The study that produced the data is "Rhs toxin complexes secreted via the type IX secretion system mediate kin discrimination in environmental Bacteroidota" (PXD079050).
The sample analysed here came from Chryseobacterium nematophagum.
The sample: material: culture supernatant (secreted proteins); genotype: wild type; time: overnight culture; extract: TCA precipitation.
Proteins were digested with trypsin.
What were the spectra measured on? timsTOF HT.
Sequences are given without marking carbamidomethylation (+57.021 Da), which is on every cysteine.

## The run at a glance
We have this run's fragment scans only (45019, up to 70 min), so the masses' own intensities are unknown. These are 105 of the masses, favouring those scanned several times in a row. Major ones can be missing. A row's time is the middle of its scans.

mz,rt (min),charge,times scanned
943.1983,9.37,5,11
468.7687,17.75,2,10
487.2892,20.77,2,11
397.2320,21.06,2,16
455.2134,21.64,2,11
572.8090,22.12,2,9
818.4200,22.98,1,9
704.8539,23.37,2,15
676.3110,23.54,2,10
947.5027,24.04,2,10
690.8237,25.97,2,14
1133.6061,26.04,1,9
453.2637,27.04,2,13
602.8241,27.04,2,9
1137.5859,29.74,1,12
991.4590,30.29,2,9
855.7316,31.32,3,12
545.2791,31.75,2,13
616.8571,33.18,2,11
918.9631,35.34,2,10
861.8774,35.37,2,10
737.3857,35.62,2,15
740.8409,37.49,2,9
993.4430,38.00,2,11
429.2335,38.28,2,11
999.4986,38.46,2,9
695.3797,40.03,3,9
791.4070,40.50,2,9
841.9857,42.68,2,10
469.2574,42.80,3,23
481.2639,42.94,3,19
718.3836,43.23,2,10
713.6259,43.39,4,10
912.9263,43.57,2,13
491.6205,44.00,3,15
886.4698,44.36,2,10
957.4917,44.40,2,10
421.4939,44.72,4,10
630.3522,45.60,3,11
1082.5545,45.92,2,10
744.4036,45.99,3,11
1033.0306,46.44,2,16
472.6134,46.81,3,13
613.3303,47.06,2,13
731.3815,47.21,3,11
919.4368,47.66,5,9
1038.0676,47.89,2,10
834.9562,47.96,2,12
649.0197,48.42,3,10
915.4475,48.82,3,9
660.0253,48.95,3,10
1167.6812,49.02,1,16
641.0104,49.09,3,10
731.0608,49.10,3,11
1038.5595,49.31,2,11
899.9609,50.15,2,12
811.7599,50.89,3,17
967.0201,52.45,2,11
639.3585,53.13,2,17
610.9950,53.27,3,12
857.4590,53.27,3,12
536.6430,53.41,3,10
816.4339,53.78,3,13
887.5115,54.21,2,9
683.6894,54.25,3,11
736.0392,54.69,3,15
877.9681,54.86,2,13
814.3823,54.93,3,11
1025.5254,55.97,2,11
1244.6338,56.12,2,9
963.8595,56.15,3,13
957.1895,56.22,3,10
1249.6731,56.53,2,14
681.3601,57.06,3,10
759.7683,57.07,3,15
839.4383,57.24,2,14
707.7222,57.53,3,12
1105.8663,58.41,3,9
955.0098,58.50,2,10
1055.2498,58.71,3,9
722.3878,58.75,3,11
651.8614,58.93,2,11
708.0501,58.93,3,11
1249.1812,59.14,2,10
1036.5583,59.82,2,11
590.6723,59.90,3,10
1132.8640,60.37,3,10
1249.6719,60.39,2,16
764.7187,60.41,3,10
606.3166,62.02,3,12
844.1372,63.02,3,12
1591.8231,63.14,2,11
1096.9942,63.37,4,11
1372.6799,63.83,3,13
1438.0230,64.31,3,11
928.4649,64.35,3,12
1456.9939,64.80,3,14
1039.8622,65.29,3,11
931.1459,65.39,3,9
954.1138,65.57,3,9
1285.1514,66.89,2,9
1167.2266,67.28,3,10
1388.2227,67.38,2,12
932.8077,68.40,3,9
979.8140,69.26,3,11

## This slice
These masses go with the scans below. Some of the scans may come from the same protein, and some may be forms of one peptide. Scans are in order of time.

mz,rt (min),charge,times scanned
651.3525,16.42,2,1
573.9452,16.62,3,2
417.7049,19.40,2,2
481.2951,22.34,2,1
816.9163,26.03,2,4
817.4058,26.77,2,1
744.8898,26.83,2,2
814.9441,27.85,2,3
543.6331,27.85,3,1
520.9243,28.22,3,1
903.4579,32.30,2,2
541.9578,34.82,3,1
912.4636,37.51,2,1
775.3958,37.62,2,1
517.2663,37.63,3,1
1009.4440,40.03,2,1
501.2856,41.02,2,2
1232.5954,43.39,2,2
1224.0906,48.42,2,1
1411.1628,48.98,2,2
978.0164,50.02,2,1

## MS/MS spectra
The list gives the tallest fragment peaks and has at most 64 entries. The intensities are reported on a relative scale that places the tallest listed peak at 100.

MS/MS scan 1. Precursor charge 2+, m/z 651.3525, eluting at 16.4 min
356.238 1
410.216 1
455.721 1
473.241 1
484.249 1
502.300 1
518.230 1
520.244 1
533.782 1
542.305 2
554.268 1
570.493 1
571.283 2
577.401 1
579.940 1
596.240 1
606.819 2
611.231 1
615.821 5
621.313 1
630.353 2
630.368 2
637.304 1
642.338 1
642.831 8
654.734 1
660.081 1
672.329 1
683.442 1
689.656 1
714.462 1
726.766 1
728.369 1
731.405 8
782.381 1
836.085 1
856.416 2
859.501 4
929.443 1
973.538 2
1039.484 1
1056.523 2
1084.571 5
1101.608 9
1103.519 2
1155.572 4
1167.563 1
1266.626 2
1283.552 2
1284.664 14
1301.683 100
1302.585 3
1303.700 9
Ion assignments: 455.721: b8-H2O(2+) | 484.249: internal QQQV | 502.300: y4 | 520.244: b9-NH3(2+) | 542.305: y9-H2O(2+) | 554.268: b5-NH3 | 571.283: b5 | 606.819: y10-H2O(2+) | 615.821: y10(2+) | 630.353: y5 | 642.338: precursor-H2O(2+) | 642.831: precursor-NH3(2+) | 672.329: b6 | 731.405: y6 | 782.381: b7-H2O | 859.501: y7 | 973.538: y8 | 1039.484: b9-NH3 | 1056.523: b9 | 1084.571: y9-NH3 | 1101.608: y9 | 1155.572: b10 | 1301.683: precursor
Possible identities:
- AEQNKTQQQVK [90%]

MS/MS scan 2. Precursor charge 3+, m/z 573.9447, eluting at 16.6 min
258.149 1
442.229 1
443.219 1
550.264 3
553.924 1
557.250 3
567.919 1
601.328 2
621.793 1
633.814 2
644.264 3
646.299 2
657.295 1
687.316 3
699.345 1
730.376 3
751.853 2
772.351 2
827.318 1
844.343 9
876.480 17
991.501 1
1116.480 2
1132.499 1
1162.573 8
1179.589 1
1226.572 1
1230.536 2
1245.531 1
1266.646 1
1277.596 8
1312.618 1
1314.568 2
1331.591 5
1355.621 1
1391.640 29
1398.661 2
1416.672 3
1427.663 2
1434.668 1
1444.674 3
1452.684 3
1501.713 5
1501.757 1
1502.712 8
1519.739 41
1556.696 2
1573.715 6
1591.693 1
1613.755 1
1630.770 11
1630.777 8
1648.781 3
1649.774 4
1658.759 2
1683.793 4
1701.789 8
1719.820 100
Ion assignments: 258.149: y2-H2O | 550.264: y14(3+) | 657.295: b12-H2O(2+) | 687.316: y12-H2O(2+) | 751.853: y13-NH3(2+) | 827.318: b8-NH3 | 844.343: b8 | 876.480: y7 | 991.501: y8 | 1162.573: y10 | 1230.536: b11 | 1277.596: y11 | 1314.568: b12-NH3 | 1331.591: b12 | 1391.640: y12 | 1416.672: a13 | 1444.674: b13 | 1501.713: y13-H2O | 1502.712: y13-NH3 | 1519.739: y13 | 1556.696: b14-NH3 | 1573.715: b14 | 1630.770: y14-H2O | 1648.781: y14 | 1649.774: y14 iso1 | 1719.820: precursor
Possible identities:
- AEKNDGNDTRETIEK [99%]

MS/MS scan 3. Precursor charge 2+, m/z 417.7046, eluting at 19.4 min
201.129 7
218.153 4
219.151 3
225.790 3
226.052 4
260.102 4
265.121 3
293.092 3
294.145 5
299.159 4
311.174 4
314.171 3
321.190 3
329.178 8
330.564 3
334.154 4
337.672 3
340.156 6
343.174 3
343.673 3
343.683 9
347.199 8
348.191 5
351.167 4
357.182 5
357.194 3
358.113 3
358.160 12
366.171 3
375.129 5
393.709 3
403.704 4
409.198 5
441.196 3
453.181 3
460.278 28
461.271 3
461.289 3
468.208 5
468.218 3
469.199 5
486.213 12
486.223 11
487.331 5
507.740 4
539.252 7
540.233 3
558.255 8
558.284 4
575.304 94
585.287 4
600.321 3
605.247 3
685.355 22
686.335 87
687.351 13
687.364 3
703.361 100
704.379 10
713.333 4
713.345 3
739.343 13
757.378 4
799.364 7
Ion assignments: 218.153: y2 | 314.171: internal IEA | 329.178: y3-H2O | 343.174: y6-H2O(2+) | 343.673: y6-NH3(2+) | 347.199: y3 | 358.113: b3-NH3 | 375.129: b3 | 409.198: precursor-NH3(2+) | 460.278: y4 | 486.223: internal ENIE | 685.355: y6-H2O | 686.335: y6-NH3 | 703.361: y6
Possible identities:
- MENIEAK [90%]

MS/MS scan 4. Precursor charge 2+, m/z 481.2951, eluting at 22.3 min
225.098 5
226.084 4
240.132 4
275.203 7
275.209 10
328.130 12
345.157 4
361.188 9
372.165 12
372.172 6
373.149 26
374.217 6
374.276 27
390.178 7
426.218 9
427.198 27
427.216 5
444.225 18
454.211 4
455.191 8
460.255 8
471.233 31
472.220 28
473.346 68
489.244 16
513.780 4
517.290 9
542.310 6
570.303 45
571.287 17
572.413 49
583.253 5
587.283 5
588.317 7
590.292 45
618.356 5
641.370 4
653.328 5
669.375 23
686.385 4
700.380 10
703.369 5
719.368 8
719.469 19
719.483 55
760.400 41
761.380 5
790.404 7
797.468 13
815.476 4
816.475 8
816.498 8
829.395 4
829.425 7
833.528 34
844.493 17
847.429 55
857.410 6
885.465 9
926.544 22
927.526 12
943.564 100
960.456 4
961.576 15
Ion assignments: 225.098: b2-H2O | 226.084: b2-NH3 | 275.209: y2 | 361.188: internal NFV | 372.165: b3-H2O | 373.149: b3-NH3 | 374.276: y3 | 390.178: b3 | 460.255: internal NFVV | 471.233: b4-H2O | 472.220: b4-NH3 | 473.346: y4 | 489.244: b4 | 570.303: b5-H2O | 571.287: b5-NH3 | 572.413: y5 | 588.317: b5 | 669.375: b6-H2O | 719.483: y6 | 797.468: b7-H2O | 815.476: b7 | 816.498: y7-NH3 | 833.528: y7
Possible identities:
- QNFVVVKK [99%]

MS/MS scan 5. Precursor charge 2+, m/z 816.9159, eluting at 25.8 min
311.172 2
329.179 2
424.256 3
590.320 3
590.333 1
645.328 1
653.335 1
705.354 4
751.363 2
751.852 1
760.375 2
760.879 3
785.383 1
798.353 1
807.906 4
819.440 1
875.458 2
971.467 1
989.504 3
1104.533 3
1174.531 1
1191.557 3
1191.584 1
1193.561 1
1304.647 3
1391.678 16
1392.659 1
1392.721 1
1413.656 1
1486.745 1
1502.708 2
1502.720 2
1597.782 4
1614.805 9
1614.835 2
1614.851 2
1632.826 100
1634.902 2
Ion assignments: 311.172: b3-H2O | 329.179: b3 | 424.256: b4-H2O | 590.320: y5 | 705.354: y6 | 751.363: y14-H2O(2+) | 751.852: y14-NH3(2+) | 760.375: y14(2+) | 760.879: y14(2+) iso1 | 798.353: b8-NH3 | 807.906: precursor-H2O(2+) | 875.458: y8 | 989.504: y9 | 1104.533: y10 | 1174.531: y11-NH3 | 1191.557: y11 | 1304.647: y12 | 1391.678: y13 | 1502.708: y14-NH3 | 1632.826: precursor
Possible identities:
- IQSISDNGLDAESKR [99%]

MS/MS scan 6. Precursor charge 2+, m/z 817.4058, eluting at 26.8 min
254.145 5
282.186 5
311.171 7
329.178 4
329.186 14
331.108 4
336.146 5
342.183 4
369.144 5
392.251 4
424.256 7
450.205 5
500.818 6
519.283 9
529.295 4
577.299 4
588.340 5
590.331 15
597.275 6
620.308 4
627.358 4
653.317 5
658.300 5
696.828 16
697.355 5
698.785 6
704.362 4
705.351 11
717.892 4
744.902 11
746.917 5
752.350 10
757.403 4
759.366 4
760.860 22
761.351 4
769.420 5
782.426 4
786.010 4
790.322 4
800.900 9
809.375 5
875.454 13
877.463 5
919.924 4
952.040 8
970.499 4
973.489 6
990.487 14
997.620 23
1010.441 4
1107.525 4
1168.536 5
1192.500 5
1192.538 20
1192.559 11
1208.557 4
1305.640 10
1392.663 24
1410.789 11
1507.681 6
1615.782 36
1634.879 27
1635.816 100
Compared with scan 5, this peptide measures about 0.98 Da heavier. The peaks in common include scan 5's b3, y5, y6 and y8. Moved by the same mass, divided by the ion's charge: that scan's y9 to 990.487, y11 to 1192.538, y12 to 1305.640, y13 to 1392.663, y14(2+) to 760.860.
Ion assignments: 311.171: b3-H2O | 329.186: b3 | 424.256: b4-H2O | 519.283: y4 | 529.295: b5 | 590.331: y5 | 653.317: y12(2+) | 696.828: y13(2+) | 705.351: y6 | 752.350: y14-NH3(2+) | 759.366: b7 | 760.860: y14(2+) | 875.454: y8 | 990.487: y9 | 1192.538: y11 | 1305.640: y12 | 1392.663: y13
Possible identities:
- IQSISDN[+0.9840]GLDAESKR [99%]

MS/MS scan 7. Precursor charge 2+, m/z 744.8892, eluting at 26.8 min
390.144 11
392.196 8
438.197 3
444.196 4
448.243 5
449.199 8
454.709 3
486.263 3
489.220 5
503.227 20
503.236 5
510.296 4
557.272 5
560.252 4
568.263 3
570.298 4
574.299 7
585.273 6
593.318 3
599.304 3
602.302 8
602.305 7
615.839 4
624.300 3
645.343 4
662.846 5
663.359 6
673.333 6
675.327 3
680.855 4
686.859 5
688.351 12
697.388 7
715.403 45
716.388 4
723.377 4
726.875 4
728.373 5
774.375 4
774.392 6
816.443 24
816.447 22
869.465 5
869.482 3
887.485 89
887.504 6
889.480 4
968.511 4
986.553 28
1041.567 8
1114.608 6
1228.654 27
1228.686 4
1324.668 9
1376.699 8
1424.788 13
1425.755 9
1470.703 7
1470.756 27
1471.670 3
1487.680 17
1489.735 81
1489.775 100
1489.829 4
Ion assignments: 390.144: internal M[+15.9949]NQ | 448.243: y4 | 503.227: b4 | 574.299: a5 | 585.273: b5-NH3 | 602.302: b5 | 645.343: a6 | 673.333: b6 | 688.351: y13(2+) | 697.388: y7-H2O | 715.403: y7 | 774.375: b7 | 816.447: y8 | 869.465: y9-H2O | 887.485: y9 | 986.553: y10 | 1114.608: y11 | 1228.654: y12 | 1324.668: b13-H2O
Possible identities:
- LM[+15.9949]NQVATPAVETAK [99%]

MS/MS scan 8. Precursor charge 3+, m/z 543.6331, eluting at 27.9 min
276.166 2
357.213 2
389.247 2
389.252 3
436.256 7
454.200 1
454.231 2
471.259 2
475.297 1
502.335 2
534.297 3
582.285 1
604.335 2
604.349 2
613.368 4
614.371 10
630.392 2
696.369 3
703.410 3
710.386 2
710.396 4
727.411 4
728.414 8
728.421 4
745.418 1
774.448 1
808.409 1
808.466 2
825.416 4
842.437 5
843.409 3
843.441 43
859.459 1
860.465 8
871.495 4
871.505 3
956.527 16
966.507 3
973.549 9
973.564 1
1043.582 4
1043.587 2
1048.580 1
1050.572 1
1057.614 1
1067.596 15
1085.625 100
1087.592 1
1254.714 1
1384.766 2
Ion assignments: 436.256: y8(2+) | 475.297: y4 | 604.335: y5 | 703.410: y6 | 774.448: y7 | 871.495: y8 | 1043.582: y10 | 1384.766: y13
Possible identities:
- LMNQVATPAVETAKR [90%]

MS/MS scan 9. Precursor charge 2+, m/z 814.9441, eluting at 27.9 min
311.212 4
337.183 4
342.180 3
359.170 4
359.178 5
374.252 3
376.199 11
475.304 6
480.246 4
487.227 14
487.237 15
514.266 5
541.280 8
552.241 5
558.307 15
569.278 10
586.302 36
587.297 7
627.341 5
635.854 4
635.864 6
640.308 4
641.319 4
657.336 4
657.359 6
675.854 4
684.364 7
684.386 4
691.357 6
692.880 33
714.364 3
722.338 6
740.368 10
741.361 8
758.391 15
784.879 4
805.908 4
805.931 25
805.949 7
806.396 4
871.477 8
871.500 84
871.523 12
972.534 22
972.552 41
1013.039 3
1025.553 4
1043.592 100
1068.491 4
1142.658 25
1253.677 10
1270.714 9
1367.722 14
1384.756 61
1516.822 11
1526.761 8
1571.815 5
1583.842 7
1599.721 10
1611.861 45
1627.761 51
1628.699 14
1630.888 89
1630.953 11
The same neutral mass as scan 8, in a different charge state and at about the same time. The peaks in common include that scan's y4, y8, y10 and y13.
Ion assignments: 342.180: internal NQV | 359.178: b3 | 374.252: y3 | 475.304: y4 | 487.237: b4 | 558.307: a5 | 569.278: b5-NH3 | 586.302: b5 | 627.341: y12-NH3(2+) | 635.864: y12(2+) | 640.308: b6-NH3 | 657.336: b6 | 684.364: y13-NH3(2+) | 692.880: y13(2+) | 740.368: b7-H2O | 741.361: b7-NH3 | 758.391: b7 | 805.931: precursor-H2O(2+) | 871.500: y8 | 972.552: y9 | 1025.553: b10 | 1043.592: y10 | 1142.658: y11 | 1253.677: y12-NH3 | 1270.714: y12 | 1367.722: y13-NH3 | 1384.756: y13
Possible identities:
- LMNQVATPAVETAKR [99%]

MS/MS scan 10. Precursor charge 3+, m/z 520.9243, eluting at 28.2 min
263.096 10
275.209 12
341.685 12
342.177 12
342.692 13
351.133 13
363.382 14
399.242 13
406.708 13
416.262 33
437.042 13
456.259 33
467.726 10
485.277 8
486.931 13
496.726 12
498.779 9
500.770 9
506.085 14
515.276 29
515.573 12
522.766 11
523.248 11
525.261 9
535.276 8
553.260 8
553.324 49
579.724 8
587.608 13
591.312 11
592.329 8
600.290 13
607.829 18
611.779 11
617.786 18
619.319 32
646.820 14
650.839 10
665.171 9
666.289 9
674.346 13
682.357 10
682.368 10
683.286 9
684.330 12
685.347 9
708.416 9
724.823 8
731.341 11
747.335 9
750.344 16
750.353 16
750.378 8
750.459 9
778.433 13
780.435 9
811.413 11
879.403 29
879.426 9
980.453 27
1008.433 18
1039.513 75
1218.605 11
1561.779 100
Ion assignments: 341.685: y5(2+) | 399.242: y3-NH3 | 416.262: y3 | 456.259: b4 | 553.260: y8(2+) | 553.324: y4 | 617.786: y9(2+) | 619.319: b5 | 682.368: y5 | 750.353: b6 | 811.413: y6 | 879.403: b7 | 980.453: a8 | 1008.433: b8
Possible identities:
- GRLEYMEEHLQR [99%]

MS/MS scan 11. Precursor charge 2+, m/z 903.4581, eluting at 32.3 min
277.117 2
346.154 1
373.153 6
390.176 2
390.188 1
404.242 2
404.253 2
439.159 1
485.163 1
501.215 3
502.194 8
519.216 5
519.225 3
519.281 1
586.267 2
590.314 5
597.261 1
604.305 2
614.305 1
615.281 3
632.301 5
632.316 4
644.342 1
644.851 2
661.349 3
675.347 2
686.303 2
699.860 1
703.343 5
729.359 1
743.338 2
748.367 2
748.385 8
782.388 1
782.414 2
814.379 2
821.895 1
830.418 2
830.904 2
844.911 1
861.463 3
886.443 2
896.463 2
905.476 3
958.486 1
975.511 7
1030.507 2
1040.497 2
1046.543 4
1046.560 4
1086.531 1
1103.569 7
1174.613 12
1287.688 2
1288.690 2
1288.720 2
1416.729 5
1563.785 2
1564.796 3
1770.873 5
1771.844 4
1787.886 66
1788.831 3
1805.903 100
Ion assignments: 373.153: b3-NH3 | 390.176: b3 | 404.253: y3 | 501.215: b4-H2O | 502.194: b4-NH3 | 519.216: b4 | 519.281: y4 | 590.314: y5 | 604.305: a5 | 614.305: b5-H2O | 615.281: b5-NH3 | 632.301: b5 | 644.342: y13(2+) | 661.349: y6 | 675.347: a6 | 686.303: b6-NH3 | 699.860: y14-H2O(2+) | 703.343: b6 | 743.338: b7-NH3 | 748.385: y7 | 782.414: y15(2+) | 814.379: b8-NH3 | 821.895: b16-NH3(2+) | 830.418: b16(2+) | 830.904: y16-NH3(2+) | 861.463: y8 | 958.486: y9-NH3 | 975.511: y9 | 1040.497: b10-H2O | 1046.543: y10 | 1086.531: y11-NH3 | 1103.569: y11 | 1174.613: y12 | 1287.688: y13 | 1288.690: y13 iso1 | 1416.729: y14 | 1563.785: y15 | 1564.796: y15 iso1 | 1805.903: precursor
Possible identities:
- QNFEIAGANLSAADKEK [99%]

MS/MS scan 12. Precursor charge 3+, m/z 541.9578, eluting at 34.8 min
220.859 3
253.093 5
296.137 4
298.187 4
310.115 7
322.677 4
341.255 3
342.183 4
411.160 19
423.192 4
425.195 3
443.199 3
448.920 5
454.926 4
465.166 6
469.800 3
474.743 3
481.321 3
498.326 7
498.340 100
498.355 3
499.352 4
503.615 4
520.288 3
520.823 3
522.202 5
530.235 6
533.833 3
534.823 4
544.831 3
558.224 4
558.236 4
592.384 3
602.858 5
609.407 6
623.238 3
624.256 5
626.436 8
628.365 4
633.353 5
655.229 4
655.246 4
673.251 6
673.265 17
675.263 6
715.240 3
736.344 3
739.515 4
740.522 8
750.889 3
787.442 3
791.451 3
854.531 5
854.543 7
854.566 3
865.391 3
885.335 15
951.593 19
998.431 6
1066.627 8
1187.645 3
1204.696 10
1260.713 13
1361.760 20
Ion assignments: 253.093: internal HD | 296.137: internal TGH | 310.115: internal GHD | 411.160: internal TGHD | 481.321: y4-NH3 | 498.340: y4 | 503.615: y13(3+) | 530.235: a5 | 558.236: b5 | 609.407: y5-NH3 | 626.436: y5 | 655.246: b6-H2O | 673.251: b6 | 739.515: y6 | 854.543: y7 | 885.335: b8 | 951.593: y8 | 998.431: b9 | 1066.627: y9 | 1260.713: y11 | 1361.760: y12
Possible identities:
- DFTGHDPDIKPLLR [99%]

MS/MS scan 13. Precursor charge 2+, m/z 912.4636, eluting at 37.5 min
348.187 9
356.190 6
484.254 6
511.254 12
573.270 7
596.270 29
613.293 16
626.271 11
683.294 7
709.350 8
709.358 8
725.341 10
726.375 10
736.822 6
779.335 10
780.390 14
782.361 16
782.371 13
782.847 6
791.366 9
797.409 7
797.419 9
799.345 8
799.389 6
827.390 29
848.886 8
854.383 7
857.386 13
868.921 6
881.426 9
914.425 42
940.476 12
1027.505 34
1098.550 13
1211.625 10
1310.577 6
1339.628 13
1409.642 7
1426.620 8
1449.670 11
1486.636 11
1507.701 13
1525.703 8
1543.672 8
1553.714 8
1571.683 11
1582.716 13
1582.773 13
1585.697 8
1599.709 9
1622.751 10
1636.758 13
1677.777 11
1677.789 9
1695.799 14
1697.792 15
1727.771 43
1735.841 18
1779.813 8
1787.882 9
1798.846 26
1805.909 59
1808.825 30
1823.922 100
Ion assignments: 348.187: y3 | 356.190: b3 | 484.254: b4 | 511.254: y4 | 596.270: b5-NH3 | 613.293: b5 | 709.350: b6-NH3 | 726.375: b6 | 780.390: b7-NH3 | 797.419: b7 | 827.390: y7 | 940.476: y8 | 1027.505: y9 | 1098.550: y10 | 1211.625: y11 | 1582.773: y14 | 1677.789: b15 | 1823.922: precursor
Possible identities:
- QINQELASLSTQYSNK [99%]

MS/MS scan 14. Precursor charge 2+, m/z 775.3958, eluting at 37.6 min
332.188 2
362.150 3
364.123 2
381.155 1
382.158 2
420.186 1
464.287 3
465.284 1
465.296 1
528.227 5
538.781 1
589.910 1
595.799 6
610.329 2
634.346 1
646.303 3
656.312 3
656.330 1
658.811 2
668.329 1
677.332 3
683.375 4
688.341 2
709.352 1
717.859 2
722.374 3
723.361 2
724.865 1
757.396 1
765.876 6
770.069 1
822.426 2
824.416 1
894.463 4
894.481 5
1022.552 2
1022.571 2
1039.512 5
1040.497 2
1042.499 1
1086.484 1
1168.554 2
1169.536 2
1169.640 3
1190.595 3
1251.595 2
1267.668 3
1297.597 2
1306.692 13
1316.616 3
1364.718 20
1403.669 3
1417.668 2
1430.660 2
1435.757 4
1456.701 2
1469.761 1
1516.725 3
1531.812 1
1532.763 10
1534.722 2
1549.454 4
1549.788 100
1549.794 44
Ion assignments: 364.123: b3-NH3 | 381.155: b3 | 464.287: y4 | 528.227: b4 | 656.312: b5 | 709.352: y6-NH3 | 824.416: b7 | 894.481: y8 | 1022.571: y9 | 1086.484: b9 | 1169.640: y10 | 1306.692: y11 | 1403.669: b12 | 1435.757: y12 | 1549.788: precursor
Possible identities:
- NEHFKPAFDFGLK [90%]

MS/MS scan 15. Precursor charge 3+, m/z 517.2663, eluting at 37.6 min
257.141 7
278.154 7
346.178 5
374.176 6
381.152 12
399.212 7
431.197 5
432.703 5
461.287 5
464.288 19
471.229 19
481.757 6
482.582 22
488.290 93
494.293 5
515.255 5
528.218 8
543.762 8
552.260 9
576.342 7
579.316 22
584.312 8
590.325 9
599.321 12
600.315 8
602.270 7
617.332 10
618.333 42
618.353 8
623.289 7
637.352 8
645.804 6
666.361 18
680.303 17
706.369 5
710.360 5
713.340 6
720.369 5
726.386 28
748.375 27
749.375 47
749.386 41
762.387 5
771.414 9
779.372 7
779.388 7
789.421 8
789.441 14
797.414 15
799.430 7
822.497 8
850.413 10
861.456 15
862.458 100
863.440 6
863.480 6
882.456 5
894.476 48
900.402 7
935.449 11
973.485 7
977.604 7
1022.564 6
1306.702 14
The same neutral mass as scan 14, in a different charge state and at about the same time. The peaks in common include scan 14's b3, b4, y4, y8, y9 and y11.
Ion assignments: 381.152: b3 | 399.212: y7(2+) | 431.197: internal PAFD | 464.288: y4 | 528.218: b4 | 543.762: b9(2+) | 579.316: y5 | 645.804: b11(2+) | 726.386: y6 | 797.414: y7 | 894.476: y8 | 1022.564: y9 | 1306.702: y11
Possible identities:
- NEHFKPAFDFGLK [99%]
Further peaks fit a co-eluting peptide: AVIMEPIMK (2+, m/z 516.29): 278.154: y2 | 488.290: y4 | 617.332: y5 | 748.375: y6 | 861.456: y7

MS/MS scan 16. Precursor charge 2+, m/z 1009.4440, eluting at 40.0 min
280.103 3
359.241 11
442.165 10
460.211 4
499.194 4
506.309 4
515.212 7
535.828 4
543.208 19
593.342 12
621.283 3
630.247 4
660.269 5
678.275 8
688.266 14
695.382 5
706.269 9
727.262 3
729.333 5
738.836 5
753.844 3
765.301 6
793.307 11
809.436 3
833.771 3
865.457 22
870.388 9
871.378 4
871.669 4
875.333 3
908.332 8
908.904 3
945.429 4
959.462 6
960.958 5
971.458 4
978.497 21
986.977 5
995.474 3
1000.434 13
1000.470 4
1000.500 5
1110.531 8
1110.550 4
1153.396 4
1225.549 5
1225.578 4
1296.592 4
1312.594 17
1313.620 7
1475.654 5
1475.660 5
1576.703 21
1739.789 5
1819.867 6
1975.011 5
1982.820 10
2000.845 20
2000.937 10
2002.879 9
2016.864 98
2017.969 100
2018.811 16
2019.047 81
Ion assignments: 359.241: y3 | 442.165: b3 | 506.309: y4 | 515.212: a4 | 543.208: b4 | 593.342: y5 | 678.275: a5 | 688.266: b5-H2O | 706.269: b5 | 729.333: y13-H2O(2+) | 793.307: b6 | 865.457: y8 | 870.388: y15(2+) | 908.332: b7 | 1000.434: precursor-H2O(2+) | 1110.531: y10 | 1153.396: b9 | 1225.549: y11 | 1312.594: y12 | 1475.660: y13 | 1576.703: y14 | 1739.789: y15
Possible identities:
- YDYTYSDMNGNTSFIAR [99%]

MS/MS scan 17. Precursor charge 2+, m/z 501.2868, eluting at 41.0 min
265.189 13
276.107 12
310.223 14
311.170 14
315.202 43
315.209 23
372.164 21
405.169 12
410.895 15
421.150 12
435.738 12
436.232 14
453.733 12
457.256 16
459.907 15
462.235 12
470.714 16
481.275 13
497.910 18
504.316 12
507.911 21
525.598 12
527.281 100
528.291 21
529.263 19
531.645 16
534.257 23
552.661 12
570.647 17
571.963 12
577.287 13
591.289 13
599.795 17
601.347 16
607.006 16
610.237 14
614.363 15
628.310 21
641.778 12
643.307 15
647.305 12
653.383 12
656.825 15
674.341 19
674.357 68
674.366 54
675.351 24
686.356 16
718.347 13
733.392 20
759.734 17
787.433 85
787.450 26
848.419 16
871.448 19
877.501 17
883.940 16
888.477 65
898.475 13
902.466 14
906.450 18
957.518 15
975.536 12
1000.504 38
Ion assignments: 315.202: y3 | 435.738: y8-H2O(2+) | 436.232: y8-NH3(2+) | 527.281: y5 | 787.433: y7 | 871.448: y8-NH3 | 888.477: y8
Possible identities:
- LTIFPN[+0.9840]PAK [98%]

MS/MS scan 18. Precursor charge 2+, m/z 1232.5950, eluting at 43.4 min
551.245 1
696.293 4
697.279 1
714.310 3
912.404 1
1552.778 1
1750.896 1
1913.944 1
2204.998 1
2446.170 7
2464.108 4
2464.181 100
Ion assignments: 551.245: b5 | 696.293: b6-H2O | 697.279: b6-NH3 | 714.310: b6 | 912.404: b8 | 1552.778: y14 | 1750.896: y16 | 1913.944: y17 | 2204.998: b20 | 2464.181: precursor
Possible identities:
- QSATYYPTPNSNYGYGNINVLK [60%]

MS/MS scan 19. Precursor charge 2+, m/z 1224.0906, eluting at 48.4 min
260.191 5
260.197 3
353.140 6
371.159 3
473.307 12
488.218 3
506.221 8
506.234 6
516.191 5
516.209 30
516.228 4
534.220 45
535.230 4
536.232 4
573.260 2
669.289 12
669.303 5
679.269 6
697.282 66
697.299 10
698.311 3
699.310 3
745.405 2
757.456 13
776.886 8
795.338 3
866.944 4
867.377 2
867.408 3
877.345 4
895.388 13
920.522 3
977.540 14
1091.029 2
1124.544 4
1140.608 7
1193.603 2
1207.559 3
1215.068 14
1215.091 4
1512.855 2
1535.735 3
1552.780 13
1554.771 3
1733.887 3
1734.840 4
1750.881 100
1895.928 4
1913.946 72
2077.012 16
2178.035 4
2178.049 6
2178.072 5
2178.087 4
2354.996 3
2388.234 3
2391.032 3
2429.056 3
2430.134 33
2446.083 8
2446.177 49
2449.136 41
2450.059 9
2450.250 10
Ion assignments: 260.197: y2 | 371.159: b4 | 473.307: y4 | 516.209: b5-H2O | 534.220: b5 | 669.289: a6 | 679.269: b6-H2O | 697.282: b6 | 757.456: y7 | 776.886: y14(2+) | 866.944: y16-H2O(2+) | 895.388: b8 | 920.522: y8 | 977.540: y9 | 1140.608: y10 | 1215.068: precursor-H2O(2+) | 1535.735: y14-NH3 | 1552.780: y14 | 1750.881: y16 | 1895.928: y17-H2O | 1913.946: y17 | 2077.012: y18 | 2178.049: y19
Possible identities:
- [-17.0265]-QSATYYPTPNSNYGYGNINVLK [99%]

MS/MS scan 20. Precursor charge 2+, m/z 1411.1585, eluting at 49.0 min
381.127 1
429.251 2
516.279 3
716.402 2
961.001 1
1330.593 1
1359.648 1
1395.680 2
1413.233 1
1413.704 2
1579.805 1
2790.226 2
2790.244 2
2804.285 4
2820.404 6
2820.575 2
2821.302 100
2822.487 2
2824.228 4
Ion assignments: 429.251: y4 | 516.279: y5 | 716.402: y7 | 1395.680: y13 | 1579.805: y15 | 2821.302: precursor
Possible identities:
- SALSSGCGYDIMALNSVDYTTVSPNAK [30%]
- SAISSGCGYDIMALNSVDYTTVSPNAK [30%]

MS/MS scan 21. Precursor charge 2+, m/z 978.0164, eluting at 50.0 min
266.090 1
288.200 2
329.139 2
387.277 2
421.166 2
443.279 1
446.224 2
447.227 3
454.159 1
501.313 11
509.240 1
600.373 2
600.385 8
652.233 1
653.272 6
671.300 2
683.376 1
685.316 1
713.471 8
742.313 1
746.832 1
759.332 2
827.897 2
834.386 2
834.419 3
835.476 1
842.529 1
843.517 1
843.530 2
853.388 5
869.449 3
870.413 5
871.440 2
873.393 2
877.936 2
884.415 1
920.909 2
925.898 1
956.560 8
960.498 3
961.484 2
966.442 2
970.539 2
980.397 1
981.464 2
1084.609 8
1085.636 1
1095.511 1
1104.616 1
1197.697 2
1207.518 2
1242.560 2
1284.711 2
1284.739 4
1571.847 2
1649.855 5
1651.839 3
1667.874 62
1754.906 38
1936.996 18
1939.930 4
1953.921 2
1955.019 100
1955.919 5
Ion assignments: 288.200: y2 | 387.277: y3 | 501.313: y4 | 600.385: y5 | 671.300: b7 | 713.471: y6 | 869.449: y16-NH3(2+) | 956.560: y8 | 981.464: b10-H2O | 1084.609: y9 | 1095.511: b11-H2O | 1197.697: y10 | 1242.560: b12 | 1284.739: y11 | 1649.855: y15-H2O | 1667.874: y15 | 1754.906: y16 | 1955.019: precursor
Possible identities:
- SLSPDGNSIQNEIVNVIR [99%]

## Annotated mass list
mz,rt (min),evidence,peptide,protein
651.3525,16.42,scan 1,AEQNKTQQQVK,bamD
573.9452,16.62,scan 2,AEKNDGNDTRETIEK,Dipeptidyl carboxypeptidase (A0A3M7LCQ5)
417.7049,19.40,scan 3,MENIEAK,msrB
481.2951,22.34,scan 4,QNFVVVKK,bamD
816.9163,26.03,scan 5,IQSISDNGLDAESKR,Dipeptidyl carboxypeptidase (A0A3M7LCQ5)
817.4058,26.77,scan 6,IQSISDN[+0.9840]GLDAESKR,Dipeptidyl carboxypeptidase (A0A3M7LCQ5)
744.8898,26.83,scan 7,LM[+15.9949]NQVATPAVETAK,Dipeptidyl carboxypeptidase (A0A3M7LCQ5)
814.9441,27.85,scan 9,LMNQVATPAVETAKR,Dipeptidyl carboxypeptidase (A0A3M7LCQ5)
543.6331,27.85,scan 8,LMNQVATPAVETAKR,Dipeptidyl carboxypeptidase (A0A3M7LCQ5)
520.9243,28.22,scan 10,GRLEYMEEHLQR,Proline dehydrogenase (A0A3M7TG86)
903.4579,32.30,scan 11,QNFEIAGANLSAADKEK,Dipeptidyl carboxypeptidase (A0A3M7LCQ5)
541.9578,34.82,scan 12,DFTGHDPDIKPLLR,Dipeptidyl carboxypeptidase (A0A3M7LCQ5)
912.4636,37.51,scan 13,QINQELASLSTQYSNK,Dipeptidyl carboxypeptidase (A0A3M7LCQ5)
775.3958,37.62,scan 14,NEHFKPAFDFGLK,Dipeptidyl carboxypeptidase (A0A3M7LCQ5)
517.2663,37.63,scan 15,NEHFKPAFDFGLK,Dipeptidyl carboxypeptidase (A0A3M7LCQ5)
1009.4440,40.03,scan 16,YDYTYSDMNGNTSFIAR,T9SS C-terminal target domain-containing protein (A0A3M7LDS2)
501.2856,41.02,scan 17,LTIFPN[+0.9840]PAK,T9SS C-terminal target domain-containing protein (A0A3M7LDS2)
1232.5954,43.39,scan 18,QSATYYPTPNSNYGYGNINVLK (uncertain),"Serine protease (A0A3M7LCP5), if the peptide is right"
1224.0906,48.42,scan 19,[-17.0265]-QSATYYPTPNSNYGYGNINVLK,Serine protease (A0A3M7LCP5)
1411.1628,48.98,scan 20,SALSSGCGYDIMALNSVDYTTVSPNAK (only a guess),"Serine protease (A0A3M7LCP5), if the peptide is right"
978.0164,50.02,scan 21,SLSPDGNSIQNEIVNVIR,Serine protease (A0A3M7LCP5)

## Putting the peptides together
- Scans 1 and 4: 2 peptides of Type IV secretion system putative lipoprotein virB7 (bamD, A0A3M7LGD4). These scans cover residues 261-268 and 289-299 of its 331 residues.
- Scans 2, 5, 6, 7, 8, 9, 11, 12, 13, 14 and 15: 8 peptides of Dipeptidyl carboxypeptidase (D1632_05040, A0A3M7LCQ5). These scans cover residues 60-72, 151-165, 172-188, 191-206, 281-295, 331-345 and 693-706 of its 712 residues.
- Scans 16 and 17: 2 peptides of T9SS C-terminal target domain-containing protein (D1632_09290, A0A3M7LDS2). These scans cover residues 293-309 and 466-474 of its 535 residues.
- Scans 19 and 21: 2 peptides of Serine protease (D1632_04990, A0A3M7LCP5). These scans cover residues 89-106 and 474-495 of its 498 residues. Scans 18 and 20 may belong here too.